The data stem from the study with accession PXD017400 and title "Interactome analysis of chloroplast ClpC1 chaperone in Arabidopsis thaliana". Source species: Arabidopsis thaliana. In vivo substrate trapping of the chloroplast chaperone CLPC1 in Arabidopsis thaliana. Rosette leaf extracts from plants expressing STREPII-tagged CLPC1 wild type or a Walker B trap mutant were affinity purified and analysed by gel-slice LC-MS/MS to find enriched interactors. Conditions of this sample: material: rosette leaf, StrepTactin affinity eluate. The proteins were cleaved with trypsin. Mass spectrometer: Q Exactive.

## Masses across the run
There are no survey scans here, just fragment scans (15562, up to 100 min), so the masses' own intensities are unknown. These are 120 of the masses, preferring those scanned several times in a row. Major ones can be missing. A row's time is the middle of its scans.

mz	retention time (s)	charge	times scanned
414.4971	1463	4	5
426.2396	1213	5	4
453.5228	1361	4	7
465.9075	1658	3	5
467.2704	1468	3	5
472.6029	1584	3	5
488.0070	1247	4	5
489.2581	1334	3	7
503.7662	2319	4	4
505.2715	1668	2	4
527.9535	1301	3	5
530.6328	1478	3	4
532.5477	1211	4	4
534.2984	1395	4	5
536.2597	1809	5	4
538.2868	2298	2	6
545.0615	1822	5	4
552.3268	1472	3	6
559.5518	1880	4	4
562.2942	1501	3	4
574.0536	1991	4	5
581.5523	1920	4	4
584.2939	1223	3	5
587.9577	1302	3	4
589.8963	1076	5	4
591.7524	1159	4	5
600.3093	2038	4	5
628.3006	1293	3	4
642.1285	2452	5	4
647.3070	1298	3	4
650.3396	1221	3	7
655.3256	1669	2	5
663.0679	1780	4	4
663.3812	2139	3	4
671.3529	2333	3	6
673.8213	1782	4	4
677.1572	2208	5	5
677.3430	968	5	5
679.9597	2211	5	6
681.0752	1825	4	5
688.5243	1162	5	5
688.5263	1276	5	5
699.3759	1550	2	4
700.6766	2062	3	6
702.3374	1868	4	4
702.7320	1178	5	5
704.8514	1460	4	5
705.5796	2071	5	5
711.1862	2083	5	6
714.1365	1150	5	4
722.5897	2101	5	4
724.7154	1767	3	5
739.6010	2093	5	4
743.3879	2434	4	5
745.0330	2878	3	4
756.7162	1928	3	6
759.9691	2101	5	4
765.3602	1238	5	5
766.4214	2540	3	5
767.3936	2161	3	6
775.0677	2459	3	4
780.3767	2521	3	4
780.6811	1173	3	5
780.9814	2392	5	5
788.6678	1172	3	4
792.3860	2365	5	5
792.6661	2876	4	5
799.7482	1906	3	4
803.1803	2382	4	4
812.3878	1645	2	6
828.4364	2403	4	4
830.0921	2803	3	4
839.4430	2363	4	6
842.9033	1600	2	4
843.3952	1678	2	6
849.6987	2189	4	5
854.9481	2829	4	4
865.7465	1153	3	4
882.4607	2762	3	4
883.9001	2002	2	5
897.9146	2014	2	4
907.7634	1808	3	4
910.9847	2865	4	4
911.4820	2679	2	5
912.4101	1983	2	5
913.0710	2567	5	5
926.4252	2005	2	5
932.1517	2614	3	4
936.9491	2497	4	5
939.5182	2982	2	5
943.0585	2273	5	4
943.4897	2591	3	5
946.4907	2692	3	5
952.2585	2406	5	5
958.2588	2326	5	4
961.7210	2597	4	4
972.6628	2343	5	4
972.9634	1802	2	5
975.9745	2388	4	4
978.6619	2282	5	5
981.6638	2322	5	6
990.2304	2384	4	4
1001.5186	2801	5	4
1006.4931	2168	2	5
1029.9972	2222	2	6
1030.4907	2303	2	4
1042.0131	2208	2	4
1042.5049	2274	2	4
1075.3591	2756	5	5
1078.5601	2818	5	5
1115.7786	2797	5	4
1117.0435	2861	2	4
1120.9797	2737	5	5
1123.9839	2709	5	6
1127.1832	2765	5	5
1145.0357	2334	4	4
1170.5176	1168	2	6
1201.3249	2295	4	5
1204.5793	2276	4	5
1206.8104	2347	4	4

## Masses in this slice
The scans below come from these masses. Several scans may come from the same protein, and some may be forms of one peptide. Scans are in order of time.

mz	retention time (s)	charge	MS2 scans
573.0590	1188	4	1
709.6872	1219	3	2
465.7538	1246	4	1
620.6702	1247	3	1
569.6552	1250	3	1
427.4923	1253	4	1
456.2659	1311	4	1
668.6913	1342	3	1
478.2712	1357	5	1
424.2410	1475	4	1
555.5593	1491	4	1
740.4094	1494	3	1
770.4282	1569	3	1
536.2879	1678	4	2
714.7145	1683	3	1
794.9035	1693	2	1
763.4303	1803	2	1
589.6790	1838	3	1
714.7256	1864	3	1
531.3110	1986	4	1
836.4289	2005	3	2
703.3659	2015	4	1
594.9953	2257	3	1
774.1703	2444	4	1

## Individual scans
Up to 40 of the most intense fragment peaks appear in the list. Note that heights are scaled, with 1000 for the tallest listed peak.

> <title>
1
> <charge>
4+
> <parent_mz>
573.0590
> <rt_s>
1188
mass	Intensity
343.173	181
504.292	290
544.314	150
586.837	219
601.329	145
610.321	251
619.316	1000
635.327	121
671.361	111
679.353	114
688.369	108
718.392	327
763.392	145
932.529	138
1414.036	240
Marked peaks: y5 (504.29); y6 +D (619.32); y7 +V (718.39); y9 +TL (932.53); y12++ +EGT (610.32); y14++ +GV (688.37); b13++ (679.35)
Leading candidate: DLNVKESKGVEGTTLVDGKGSR (good)
From: Protein EXECUTER 1, chloroplastic (EX1, Q93YW0)

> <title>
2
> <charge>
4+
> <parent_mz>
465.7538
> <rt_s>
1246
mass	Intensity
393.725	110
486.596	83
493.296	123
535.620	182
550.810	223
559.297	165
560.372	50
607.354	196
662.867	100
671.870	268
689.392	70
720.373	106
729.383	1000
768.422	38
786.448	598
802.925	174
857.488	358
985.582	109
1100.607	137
Marked peaks: y5 (689.39); y6 +P (786.45); y6++ (393.73); y7 +A (857.49); y8 +K (985.58); y8++ (493.30); y9 +D (1100.61); y9++ (550.81); y10++ +I (607.35); y11++ +E (671.87); y12++ +D (729.38); y12+++ (486.60); y13++ +F (802.93); y13+++ (535.62); y14+++ +A (559.30); y6-H2O (768.42); y11-H2O++ (662.87); y12-H2O++ (720.37)
Leading candidate: AIAFDEIDKAPEEKKR (firm)
From: Elongation factor Tu, mitochondrial (TUFA, Q9ZT91)

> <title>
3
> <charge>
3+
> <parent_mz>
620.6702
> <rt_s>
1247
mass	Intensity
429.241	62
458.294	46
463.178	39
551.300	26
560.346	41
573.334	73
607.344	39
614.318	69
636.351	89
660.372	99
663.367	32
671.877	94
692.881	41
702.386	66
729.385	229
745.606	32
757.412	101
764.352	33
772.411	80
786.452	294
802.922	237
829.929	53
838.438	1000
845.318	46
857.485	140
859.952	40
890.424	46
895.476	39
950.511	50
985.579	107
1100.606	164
The same neutral mass as scan 2, at another charge and at about the same time. Shared peaks include scan 2's y6, y7, y8, y9, y10++, y11++, y12++ and y13++.
Marked peaks: y4 (560.35); y6 +PE (786.45); y7 +A (857.49); y7++ (429.24); y8 +K (985.58); y9 +D (1100.61); y10++ +I (607.34); y11++ +E (671.88); y12++ +D (729.39); y13++ +F (802.92); y14++ +A (838.44); y11-NH3++ (663.37); y14-NH3++ (829.93)
Leading candidate: AIAFDEIDKAPEEKKR (firm)
From: Elongation factor Tu, mitochondrial (TUFA, Q9ZT91)

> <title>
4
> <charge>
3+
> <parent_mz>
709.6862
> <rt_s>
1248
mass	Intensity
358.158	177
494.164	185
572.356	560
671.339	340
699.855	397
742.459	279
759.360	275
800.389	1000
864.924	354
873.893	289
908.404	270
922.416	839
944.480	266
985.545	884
Marked peaks: y5 (572.36); y7 +AV (742.46); y10 +GDA (985.55); y14++ (671.34); y15++ +G (699.86); y18++ +GGS (800.39); y19++ +E (864.92); y20++ +D (922.42)
Leading candidate: AVLDEGGSGPGSN[+0.9840]GDAAVATRPK (good)
From: Protein SUPPRESSOR OF K(+) TRANSPORT GROWTH DEFECT 1 (SKD1, Q9ZNT0)

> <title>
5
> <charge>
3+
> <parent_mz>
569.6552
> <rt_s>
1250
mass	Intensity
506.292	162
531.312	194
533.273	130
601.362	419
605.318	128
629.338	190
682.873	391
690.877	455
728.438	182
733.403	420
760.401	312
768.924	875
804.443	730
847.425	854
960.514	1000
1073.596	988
Marked peaks: y6 (760.40); y7 +S (847.43); y8 +L (960.51); y9 +I (1073.60); y11++ +YK (682.87); y12++ +T (733.40); y13++ +A (768.92); y14++ +A (804.44); b10++ (531.31)
Leading candidate: VAATYKILSNDEVKR (firm)
From: Protein PLASTID TRANSCRIPTIONALLY ACTIVE 16, chloroplastic (PTAC16, Q9STF2)

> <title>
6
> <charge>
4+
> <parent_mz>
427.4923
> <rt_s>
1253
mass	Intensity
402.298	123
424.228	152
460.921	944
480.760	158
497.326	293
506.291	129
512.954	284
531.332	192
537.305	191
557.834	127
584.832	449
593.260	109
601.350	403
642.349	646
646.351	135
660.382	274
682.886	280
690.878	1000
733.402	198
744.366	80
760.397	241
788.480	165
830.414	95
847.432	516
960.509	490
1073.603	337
The same neutral mass as scan 5, in a different charge state and at about the same time. The peaks in common include that scan's y6, y7, y8, y9, y11++ and y12++.
Marked peaks: y4 (531.33); y5 +D (646.35); y6 +N (760.40); y7 +S (847.43); y8 +L (960.51); y8++ (480.76); y9 +I (1073.60); y9++ (537.31); y10++ +K (601.35); y11++ +Y (682.89); y12++ +T (733.40); y13+++ +A (512.95); y7-NH3 (830.41)
Leading candidate: VAATYKILSNDEVKR (firm)
From: Protein PLASTID TRANSCRIPTIONALLY ACTIVE 16, chloroplastic (PTAC16, Q9STF2)

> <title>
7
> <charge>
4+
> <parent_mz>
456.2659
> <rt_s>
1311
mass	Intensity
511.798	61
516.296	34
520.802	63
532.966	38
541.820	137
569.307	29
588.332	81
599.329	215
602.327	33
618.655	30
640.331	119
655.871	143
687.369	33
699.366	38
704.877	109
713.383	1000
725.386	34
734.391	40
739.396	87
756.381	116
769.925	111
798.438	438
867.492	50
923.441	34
Marked peaks: y6 (739.40); y7 +K (867.49); y9++ +SK (541.82); y10++ +D (599.33); y11++ +I (655.87); y12++ +D (713.38); y13++ +I (769.93); y14++ +G (798.44); y12-NH3++ (704.88)
Leading candidate: IIGIDIDSKKYETAKK (firm)
From: Alcohol dehydrogenase class-3 (ADH2, Q96533)

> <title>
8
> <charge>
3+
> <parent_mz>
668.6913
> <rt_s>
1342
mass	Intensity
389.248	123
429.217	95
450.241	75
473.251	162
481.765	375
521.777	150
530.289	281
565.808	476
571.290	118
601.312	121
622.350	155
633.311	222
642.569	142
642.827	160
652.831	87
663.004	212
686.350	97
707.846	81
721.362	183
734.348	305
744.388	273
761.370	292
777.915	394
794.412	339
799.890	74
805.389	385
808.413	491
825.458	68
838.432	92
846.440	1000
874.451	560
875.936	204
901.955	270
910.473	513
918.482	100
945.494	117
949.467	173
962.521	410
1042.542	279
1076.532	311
Marked peaks: y5 (633.31); y6 +Q (761.37); y7 +L (874.45); y8 +A (945.49); y8++ (473.25); y9 +P (1042.54); y9++ (521.78); y12++ +REN (721.36); y13++ +L (777.92); y14++ +H (846.44); y15++ +Q (910.47); b4 (450.24); b8 (962.52); b8++ (481.77); b9++ +P (530.29); b10++ +A (565.81); b11++ +L (622.35); b14++ +QDE (808.41); y7-NH3++ (429.22); y15-NH3++ (901.96); b14-NH3++ (799.89); precursor-NH3+++ (663.00)
Leading candidate: ALQHLRENPALQDEIEK (firm)
From: DNA repair protein recA homolog 1, chloroplastic (RECA, Q39199)

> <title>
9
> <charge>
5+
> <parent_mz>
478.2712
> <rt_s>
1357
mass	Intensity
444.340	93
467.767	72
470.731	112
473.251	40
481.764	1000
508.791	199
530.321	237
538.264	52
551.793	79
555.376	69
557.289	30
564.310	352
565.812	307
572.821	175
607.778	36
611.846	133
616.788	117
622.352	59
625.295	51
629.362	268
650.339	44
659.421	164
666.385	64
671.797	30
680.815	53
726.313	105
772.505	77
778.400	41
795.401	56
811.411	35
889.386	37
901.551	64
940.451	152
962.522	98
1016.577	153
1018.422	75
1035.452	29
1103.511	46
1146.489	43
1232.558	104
Against scan 8, the neutral mass is about 383.27 Da heavier. The peaks in common include that scan's b8, b8++, b10++ and b11++. Moved by the same mass: that scan's y5 to 1016.58 (y8 here).
Marked peaks: y5 (659.42); y6 +I (772.51); y7 +E (901.55); y8 +D (1016.58); y8++ (508.79); y9++ +Q (572.82); y10++ +L (629.36); b8 (962.52); b8++ (481.76); b10++ +PA (565.81); b11++ +L (622.35); y9-NH3++ (564.31); b8-NH3++ (473.25); b10-NH3++ (557.29)
Leading candidate: ALQHLRENPALQDEIEKKVR (good)
From: DNA repair protein recA homolog 1, chloroplastic (RECA, Q39199)

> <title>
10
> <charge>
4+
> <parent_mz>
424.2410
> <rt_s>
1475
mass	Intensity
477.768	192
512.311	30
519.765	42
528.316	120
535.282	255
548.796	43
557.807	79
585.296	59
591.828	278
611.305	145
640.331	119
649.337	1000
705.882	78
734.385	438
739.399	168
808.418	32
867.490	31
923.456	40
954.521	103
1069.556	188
Relative to scan 7, this peptide measures about 128.10 Da lighter. Shifted by that mass, divided by the ion's charge: that scan's y6 to 611.31 (y5 here), y7 to 739.40 (y6 here), y9++ to 477.77 (y8++ here), y10++ to 535.28 (y9++ here), y11++ to 591.83 (y10++ here).
Marked peaks: y5 (611.31); y6 +K (739.40); y7 +K (867.49); y8 +S (954.52); y8++ (477.77); y9 +D (1069.56); y9++ (535.28); y10++ +I (591.83); y11++ +D (649.34); y12++ +I (705.88); y13++ +G (734.39); b5 (512.31); y11-H2O++ (640.33)
Leading candidate: IIGIDIDSKKYETAK (firm)
From: Alcohol dehydrogenase class-3 (ADH2, Q96533)

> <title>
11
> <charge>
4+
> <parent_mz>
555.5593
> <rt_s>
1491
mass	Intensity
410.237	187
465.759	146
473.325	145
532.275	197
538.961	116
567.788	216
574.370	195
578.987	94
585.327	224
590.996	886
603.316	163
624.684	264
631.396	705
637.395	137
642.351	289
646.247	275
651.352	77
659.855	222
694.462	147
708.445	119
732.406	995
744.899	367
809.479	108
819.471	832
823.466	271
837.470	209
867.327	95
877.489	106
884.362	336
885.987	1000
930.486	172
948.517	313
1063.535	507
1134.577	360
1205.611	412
Marked peaks: y4 (473.33); y5 +T (574.37); y6 +G (631.40); y8 +ST (819.47); y8++ (410.24); y9 +E (948.52); y10 +D (1063.54); y10++ (532.28); y11 +A (1134.58); y11++ (567.79); y12 +A (1205.61); y13++ +L (659.86); y15++ +GI (744.90); y17++ +GK (837.47); y18++ +P (885.99); y18+++ (591.00); y19+++ +T (624.68); b6 (603.32); b19++ (930.49); y9-H2O++ (465.76); y18-NH3++ (877.49)
Leading candidate: YIATPGKGILAADESTGTIGKR (firm)
From: Fructose-bisphosphate aldolase 5, cytosolic (FBA5, O65581)

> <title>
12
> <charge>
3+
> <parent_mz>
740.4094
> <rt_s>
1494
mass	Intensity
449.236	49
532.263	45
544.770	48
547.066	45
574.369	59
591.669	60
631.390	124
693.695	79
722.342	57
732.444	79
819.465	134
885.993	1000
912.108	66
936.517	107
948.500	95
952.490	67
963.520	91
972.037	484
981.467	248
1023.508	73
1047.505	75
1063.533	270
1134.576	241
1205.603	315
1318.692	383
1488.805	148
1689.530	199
Same neutral mass as scan 11, in a different charge state and at about the same time. Recurring here: that scan's y6, y8, y9, y10, y10++, y11, y12 and y18++.
Marked peaks: y5 (574.37); y6 +G (631.39); y7 +T (732.44); y8 +S (819.47); y9 +E (948.50); y10 +D (1063.53); y10++ (532.26); y11 +A (1134.58); y12 +A (1205.60); y13 +L (1318.69); y15 +GI (1488.81); y18++ +PGK (885.99); y19++ +T (936.52); y20++ +A (972.04); b4 (449.24); y20-NH3++ (963.52)
Leading candidate: YIATPGKGILAADESTGTIGKR (firm)
From: Fructose-bisphosphate aldolase 5, cytosolic (FBA5, O65581)

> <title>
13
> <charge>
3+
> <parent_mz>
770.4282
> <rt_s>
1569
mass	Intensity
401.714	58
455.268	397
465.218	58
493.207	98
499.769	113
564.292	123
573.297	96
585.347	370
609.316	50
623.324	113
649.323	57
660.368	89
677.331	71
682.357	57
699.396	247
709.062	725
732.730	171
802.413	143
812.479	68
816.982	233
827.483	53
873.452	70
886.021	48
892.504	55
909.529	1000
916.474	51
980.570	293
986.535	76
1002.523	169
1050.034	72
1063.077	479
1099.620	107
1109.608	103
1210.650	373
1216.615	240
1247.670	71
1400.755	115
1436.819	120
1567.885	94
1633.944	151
Marked peaks: y5 (585.35); y6 +N (699.40); y7 +L (812.48); y8 +P (909.53); y8++ (455.27); y9 +A (980.57); y10 +E (1109.61); y11 +T (1210.65); y13 +LL (1436.82); y15++ +PV (816.98); y19++ (1063.08); y20+++ +A (732.73); b6 (677.33); b8 +PV (873.45); b9 +L (986.54); b10 +L (1099.62); b13 +TEA (1400.76); y6-NH3 (682.36); y8-NH3 (892.50); PEEH internal (493.21)
Leading candidate: IAPEEHPVLLTEAPLNPKANR (firm)
From: Actin-8 (ACT8, Q96293) (or a close relative)

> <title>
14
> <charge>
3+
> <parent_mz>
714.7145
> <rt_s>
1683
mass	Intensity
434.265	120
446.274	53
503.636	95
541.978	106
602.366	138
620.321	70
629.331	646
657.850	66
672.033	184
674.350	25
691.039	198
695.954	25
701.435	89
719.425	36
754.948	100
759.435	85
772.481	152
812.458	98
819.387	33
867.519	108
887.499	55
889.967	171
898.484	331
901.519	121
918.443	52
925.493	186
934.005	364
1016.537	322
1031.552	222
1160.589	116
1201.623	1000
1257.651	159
Marked peaks: y8 (867.52); y8++ (434.27); y13++ (719.43); y14++ +A (754.95); y15++ +D (812.46); y17++ +GD (898.48); y18++ +A (934.01); y20+++ +GF (691.04); y17-NH3++ (889.97); y18-NH3++ (925.49)
Leading candidate: AGFAGDDAPRAVFPSVVGRPR (good)
From: Actin-8 (ACT8, Q96293) (or a close relative)
Another precursor seems to contribute: AVPEGSQAAESLLR, 2+, precursor 714.38. Ions: y7 (759.44); y8 (887.50); y10 (1031.55); y11 (1160.59); y12 (1257.65)

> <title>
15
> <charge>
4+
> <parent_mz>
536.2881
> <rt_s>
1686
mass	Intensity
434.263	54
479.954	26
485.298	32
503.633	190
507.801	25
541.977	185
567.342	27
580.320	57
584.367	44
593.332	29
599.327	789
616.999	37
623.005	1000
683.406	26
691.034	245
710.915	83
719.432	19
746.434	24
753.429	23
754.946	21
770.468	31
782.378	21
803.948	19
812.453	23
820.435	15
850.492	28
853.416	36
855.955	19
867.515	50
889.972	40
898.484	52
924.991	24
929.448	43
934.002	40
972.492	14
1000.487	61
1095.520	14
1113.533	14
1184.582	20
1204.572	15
The same neutral mass as scan 14, in a different charge state and at about the same time. Shared peaks include scan 14's y8, y8++, y13++, y14++, y15++, y17++, y18++ and y20+++.
Marked peaks: y4 (485.30); y5 +V (584.37); y7 +SV (770.47); y8 +P (867.52); y8++ (434.26); y9++ +F (507.80); y13++ (719.43); y13+++ (479.95); y14++ +A (754.95); y14+++ (503.63); y15++ +D (812.45); y15+++ (541.98); y16+++ +D (580.32); y17++ +G (898.48); y17+++ (599.33); y18++ +A (934.00); y18+++ (623.01); y20+++ +GF (691.03); y5-NH3 (567.34); y7-NH3 (753.43); y8-NH3 (850.49); y13-NH3++ (710.92); y14-NH3++ (746.43); y15-NH3++ (803.95); y17-NH3++ (889.97); y18-H2O++ (924.99)
Leading candidate: AGFAGDDAPRAVFPSVVGRPR (firm)
From: Actin-8 (ACT8, Q96293) (or a close relative)

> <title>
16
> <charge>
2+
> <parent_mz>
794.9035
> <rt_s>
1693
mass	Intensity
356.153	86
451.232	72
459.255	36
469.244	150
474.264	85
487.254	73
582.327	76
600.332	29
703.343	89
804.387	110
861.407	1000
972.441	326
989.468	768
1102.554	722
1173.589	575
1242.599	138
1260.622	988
Marked peaks: y4 (474.26); y6 +ND (703.34); y7 +T (804.39); y8 +G (861.41); y9 +Q (989.47); y10 +L (1102.55); y11 +A (1173.59); y12 +S (1260.62); b6 (487.25); b7 +L (600.33); y9-NH3 (972.44); y12-H2O (1242.60); b6-H2O (469.24); b7-H2O (582.33); a6 (459.26)
Leading candidate: GSALSALQGTNDEIGR (firm)
From: Elongation factor Tu, mitochondrial (TUFA, Q9ZT91)

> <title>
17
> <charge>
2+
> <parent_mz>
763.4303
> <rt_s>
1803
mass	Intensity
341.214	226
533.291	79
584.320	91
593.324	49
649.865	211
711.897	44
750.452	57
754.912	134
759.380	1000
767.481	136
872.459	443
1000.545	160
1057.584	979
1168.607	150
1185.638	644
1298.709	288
Marked peaks: y5 (533.29); y7 +PE (759.38); y8 +I (872.46); y9 +K (1000.55); y10 +G (1057.58); y11 +Q (1185.64); y11++ (593.32); y12 +L (1298.71); y12++ (649.87); b3 +NLL (341.21); b7 (767.48); y11-NH3 (1168.61); y11-H2O++ (584.32); b7-NH3 (750.45); precursor-NH3++ (754.91)
Leading candidate: NLLQGKIPEGFGPR (firm)
From: Leucine-rich repeat (LRR) family protein (At3g20820, Q9LT39)

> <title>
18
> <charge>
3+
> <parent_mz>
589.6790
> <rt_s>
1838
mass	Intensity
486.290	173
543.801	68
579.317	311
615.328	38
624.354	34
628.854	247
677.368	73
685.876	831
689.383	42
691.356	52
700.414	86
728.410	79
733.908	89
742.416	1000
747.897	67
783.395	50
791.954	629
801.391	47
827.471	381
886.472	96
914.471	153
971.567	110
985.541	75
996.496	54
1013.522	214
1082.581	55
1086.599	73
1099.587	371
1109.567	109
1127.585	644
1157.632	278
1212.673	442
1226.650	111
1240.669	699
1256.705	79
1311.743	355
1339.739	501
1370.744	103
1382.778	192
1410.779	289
Marked peaks: y9 (971.57); y9++ (486.29); y10 +D (1086.60); y10++ (543.80); y11 +A (1157.63); y11++ (579.32); y12 +V (1256.71); y12++ (628.85); y13 +N (1370.74); y13++ (685.88); y14++ +L (742.42); y15++ +V (791.95); y16++ +A (827.47); b14 (1410.78); y13-NH3++ (677.37); y14-NH3++ (733.91); a14 (1382.78)
Leading candidate: LAVLNVADNRISGSIPK (firm)
From: Leucine-rich repeat (LRR) family protein (At3g20820, Q9LT39)

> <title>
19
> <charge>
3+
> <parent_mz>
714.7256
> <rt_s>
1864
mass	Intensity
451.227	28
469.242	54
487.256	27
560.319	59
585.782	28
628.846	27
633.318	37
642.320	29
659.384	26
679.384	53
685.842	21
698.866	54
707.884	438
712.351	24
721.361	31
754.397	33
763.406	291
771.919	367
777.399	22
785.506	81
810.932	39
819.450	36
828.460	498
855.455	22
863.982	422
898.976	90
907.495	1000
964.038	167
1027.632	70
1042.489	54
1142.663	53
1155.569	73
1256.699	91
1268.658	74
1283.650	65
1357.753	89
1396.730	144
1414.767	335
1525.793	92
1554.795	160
Relative to scan 16, this peptide measures about 553.36 Da heavier. Recurring here: scan 16's b6. Shifted by that mass: that scan's y4 to 1027.63 (y9 here), y6 to 1256.70 (y11 here), y7 to 1357.75 (y12 here), y8 to 1414.77 (y13 here).
Marked peaks: y7 (785.51); y9 +EI (1027.63); y10 +D (1142.66); y11 +N (1256.70); y11++ (628.85); y12 +T (1357.75); y12++ (679.38); y13 +G (1414.77); y13++ (707.88); y14++ +Q (771.92); y15++ +L (828.46); y16++ +A (863.98); y17++ +S (907.50); y18++ +L (964.04); b6 (487.26); y14-NH3 (1525.79); y14-NH3++ (763.41); y15-H2O++ (819.45); y16-NH3++ (855.46); y17-NH3++ (898.98); b6-H2O (469.24)
Leading candidate: GSALSALQGTNDEIGRQAILK (firm)
From: Elongation factor Tu, mitochondrial (TUFA, Q9ZT91)

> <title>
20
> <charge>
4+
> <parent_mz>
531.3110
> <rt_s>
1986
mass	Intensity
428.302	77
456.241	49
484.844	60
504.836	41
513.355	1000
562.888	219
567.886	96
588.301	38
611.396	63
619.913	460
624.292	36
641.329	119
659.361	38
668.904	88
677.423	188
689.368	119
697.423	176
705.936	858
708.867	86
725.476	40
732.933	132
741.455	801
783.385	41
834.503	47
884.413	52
Marked peaks: y7++ (428.30); y8++ +L (484.84); y9++ +G (513.36); y10++ +V (562.89); y11++ +N (619.91); y12++ +D (677.42); y13++ +G (705.94); y14++ +A (741.46); b6 (641.33); b9 +AGD (884.41); y6-NH3 (725.48); y9-NH3++ (504.84); y11-NH3++ (611.40); y12-NH3++ (668.90); y13-NH3++ (697.42); y14-NH3++ (732.93)
Leading candidate: ILDNGQAGDNVGLLLRGLKR (good)
From: Elongation factor Tu, mitochondrial (TUFA, Q9ZT91)

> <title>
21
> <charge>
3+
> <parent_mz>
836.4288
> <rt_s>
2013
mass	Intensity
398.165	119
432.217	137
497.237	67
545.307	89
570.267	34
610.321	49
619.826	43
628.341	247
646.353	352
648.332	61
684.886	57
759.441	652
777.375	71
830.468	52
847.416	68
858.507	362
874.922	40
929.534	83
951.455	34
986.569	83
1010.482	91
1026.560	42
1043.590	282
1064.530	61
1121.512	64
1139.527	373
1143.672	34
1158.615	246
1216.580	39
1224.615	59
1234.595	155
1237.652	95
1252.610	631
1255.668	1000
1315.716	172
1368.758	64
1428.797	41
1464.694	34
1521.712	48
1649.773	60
Marked peaks: y5 (545.31); y6 +T (646.35); y7 +I (759.44); y8 +V (858.51); y9 +Q (986.57); y10 +G (1043.59); y11 +D (1158.62); y12 +P (1255.67); y12++ (628.34); y13 +L (1368.76); y13++ (684.89); b8 (847.42); b9 +Y (1010.48); b10 +E (1139.53); b10++ (570.27); b11 +L (1252.61); b13 +PD (1464.69); b14 +G (1521.71); b15 +Q (1649.77); b16++ +V (874.92); y10-NH3 (1026.56); y12-H2O (1237.65); y12-NH3++ (619.83); b10-H2O (1121.51); b11-H2O (1234.60); a11 (1224.62); PDGQV internal (497.24); PDGQVI internal (610.32)
Leading candidate: TSSSIEKNYELPDGQVITIGAER (firm)
From: Actin-8 (ACT8, Q96293) (or a close relative)

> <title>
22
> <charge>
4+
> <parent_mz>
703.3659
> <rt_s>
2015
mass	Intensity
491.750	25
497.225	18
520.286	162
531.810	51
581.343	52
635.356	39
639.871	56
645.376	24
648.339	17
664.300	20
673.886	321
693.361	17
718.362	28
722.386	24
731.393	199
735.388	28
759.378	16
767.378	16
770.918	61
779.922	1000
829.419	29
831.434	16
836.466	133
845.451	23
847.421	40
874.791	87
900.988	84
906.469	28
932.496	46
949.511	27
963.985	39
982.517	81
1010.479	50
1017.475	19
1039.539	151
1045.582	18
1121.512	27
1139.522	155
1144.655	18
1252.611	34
Compared with scan 21, this peptide measures about 303.17 Da heavier. The peaks in common include scan 21's b8, b9, b10 and b11. Moved by the same mass, divided by the ion's charge: scan 21's y6 to 949.51 (y8 here), y12++ to 779.92 (y14++ here), y13++ to 836.47 (y15++ here).
Marked peaks: y6 (735.39); y8 +TI (949.51); y9++ +I (531.81); y10++ +V (581.34); y11++ +Q (645.38); y12++ +G (673.89); y13++ +D (731.39); y14++ +P (779.92); y14+++ (520.29); y15++ +L (836.47); y16++ +E (900.99); y17++ +Y (982.52); y18++ +N (1039.54); y18+++ (693.36); y23+++ (874.79); b8 (847.42); b9 +Y (1010.48); b10 +E (1139.52); b11 +L (1252.61); y6-NH3 (718.36); y8-NH3 (932.50); y9-NH3 (1045.58); y10-NH3 (1144.66); y13-H2O++ (722.39); y14-H2O++ (770.92); b8-H2O (829.42); b9-NH3++ (497.23); b10-H2O (1121.51)
Leading candidate: TSSSIEKNYELPDGQVITIGAERFR (firm)
From: Actin-8 (ACT8, Q96293) (or a close relative)

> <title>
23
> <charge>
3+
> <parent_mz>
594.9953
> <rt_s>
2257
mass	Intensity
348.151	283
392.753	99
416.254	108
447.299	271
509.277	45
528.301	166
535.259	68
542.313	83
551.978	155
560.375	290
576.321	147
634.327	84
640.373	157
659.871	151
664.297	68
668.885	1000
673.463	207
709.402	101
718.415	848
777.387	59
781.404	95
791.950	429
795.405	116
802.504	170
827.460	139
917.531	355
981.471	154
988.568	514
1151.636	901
Marked peaks: y4 (447.30); y5 +I (560.38); y6 +L (673.46); y7 +E (802.50); y8 +D (917.53); y9 +A (988.57); y10 +Y (1151.64); y10++ (576.32); y11++ +K (640.37); y12++ +G (668.89); y13++ +V (718.42); y14++ +F (791.95); y14+++ (528.30); y15++ +A (827.46); y15+++ (551.98); b3 +[+42.0106]-SAF (348.15); b7 (795.41); b9 +AD (981.47); y7-H2O++ (392.75); y12-H2O++ (659.87); y13-H2O++ (709.40); b7-H2O (777.39)
Leading candidate: [+42.0106]-SAFVGKYADELIKTAK (firm)
From: Fructose-bisphosphate aldolase 5, cytosolic (FBA5, O65581)

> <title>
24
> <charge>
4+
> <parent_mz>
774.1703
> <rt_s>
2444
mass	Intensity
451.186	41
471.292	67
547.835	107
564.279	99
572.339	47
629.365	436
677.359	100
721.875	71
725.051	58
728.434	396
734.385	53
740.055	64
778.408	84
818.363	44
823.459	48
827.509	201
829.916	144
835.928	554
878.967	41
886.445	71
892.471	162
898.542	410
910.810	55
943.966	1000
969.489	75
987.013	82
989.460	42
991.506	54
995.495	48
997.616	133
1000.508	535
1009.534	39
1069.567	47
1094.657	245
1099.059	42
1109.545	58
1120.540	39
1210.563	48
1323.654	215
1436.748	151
Marked peaks: y5 (471.29); y6 +T (572.34); y7 +G (629.37); y8 +V (728.43); y9 +V (827.51); y10 +A (898.54); y11 +V (997.62); y12 +P (1094.66); y12++ (547.84); b4 (451.19); b5 +I (564.28); b6 +L (677.36); b7 +T (778.41); b9 +YK (1069.57); b14++ (829.92); b15++ +L (886.45); b16++ +D (943.97); b17++ +I (1000.51); b17-H2O++ (991.51)
Leading candidate: TDPHILTYKPESFELDIPVAVVGTGLGPK (firm)
From: Chlorophyllase-1 (CLH1, O22527)

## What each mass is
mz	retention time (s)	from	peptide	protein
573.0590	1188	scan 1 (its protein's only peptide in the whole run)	DLNVKESKGVEGTTLVDGKGSR	EX1 (rests on one peptide)
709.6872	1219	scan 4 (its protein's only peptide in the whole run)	AVLDEGGSGPGSN[+0.9840]GDAAVATRPK	SKD1 (rests on one peptide)
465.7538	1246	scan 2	AIAFDEIDKAPEEKKR	TUFA
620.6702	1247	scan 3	AIAFDEIDKAPEEKKR	TUFA
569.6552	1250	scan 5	VAATYKILSNDEVKR	PTAC16
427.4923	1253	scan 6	VAATYKILSNDEVKR	PTAC16
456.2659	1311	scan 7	IIGIDIDSKKYETAKK	ADH2
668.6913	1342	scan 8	ALQHLRENPALQDEIEK	RECA
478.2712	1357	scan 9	ALQHLRENPALQDEIEKKVR	RECA
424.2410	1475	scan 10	IIGIDIDSKKYETAK	ADH2
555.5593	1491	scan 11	YIATPGKGILAADESTGTIGKR	FBA5
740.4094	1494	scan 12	YIATPGKGILAADESTGTIGKR	FBA5
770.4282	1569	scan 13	IAPEEHPVLLTEAPLNPKANR	ACT8 (or a close relative)
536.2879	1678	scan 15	AGFAGDDAPRAVFPSVVGRPR	ACT8 (or a close relative)
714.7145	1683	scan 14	AGFAGDDAPRAVFPSVVGRPR	ACT8 (or a close relative)
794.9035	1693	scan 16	GSALSALQGTNDEIGR	TUFA
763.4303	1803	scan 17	NLLQGKIPEGFGPR	Leucine-rich repeat (LRR) family protein (Q9LT39)
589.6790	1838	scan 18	LAVLNVADNRISGSIPK	Leucine-rich repeat (LRR) family protein (Q9LT39)
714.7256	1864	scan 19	GSALSALQGTNDEIGRQAILK	TUFA
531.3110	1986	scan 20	ILDNGQAGDNVGLLLRGLKR	TUFA
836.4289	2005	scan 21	TSSSIEKNYELPDGQVITIGAER	ACT8 (or a close relative)
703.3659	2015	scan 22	TSSSIEKNYELPDGQVITIGAERFR	ACT8 (or a close relative)
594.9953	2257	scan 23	[+42.0106]-SAFVGKYADELIKTAK	FBA5
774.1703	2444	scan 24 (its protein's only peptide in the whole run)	TDPHILTYKPESFELDIPVAVVGTGLGPK	CLH1 (rests on one peptide)

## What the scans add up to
- Scans 2, 3, 16, 19 and 20: 4 peptides of Elongation factor Tu, mitochondrial (TUFA, Q9ZT91). These scans cover residues 99-114, 228-248 and 325-344 of its 454 residues.
- Scans 7 and 10: 2 peptides of Alcohol dehydrogenase class-3 (ADH2, Q96533). These scans cover residues 222-237 of its 379 residues.
- Scans 8 and 9: 2 peptides of DNA repair protein recA homolog 1, chloroplastic (RECA, Q39199). These scans cover residues 383-402 of its 439 residues.
- Scans 11, 12 and 23: 2 peptides of Fructose-bisphosphate aldolase 5, cytosolic (FBA5, O65581). These scans cover residues 2-39 of its 358 residues.
- Scans 13, 14, 15, 21 and 22: 4 peptides of Actin-8 (ACT8, Q96293). These scans cover residues 21-41, 98-118 and 234-258 of its 377 residues. Each could also come from a close relative.
- Scans 17 and 18: 2 peptides of Leucine-rich repeat (LRR) family protein (At3g20820, Q9LT39). These scans cover residues 153-169 and 280-293 of its 365 residues.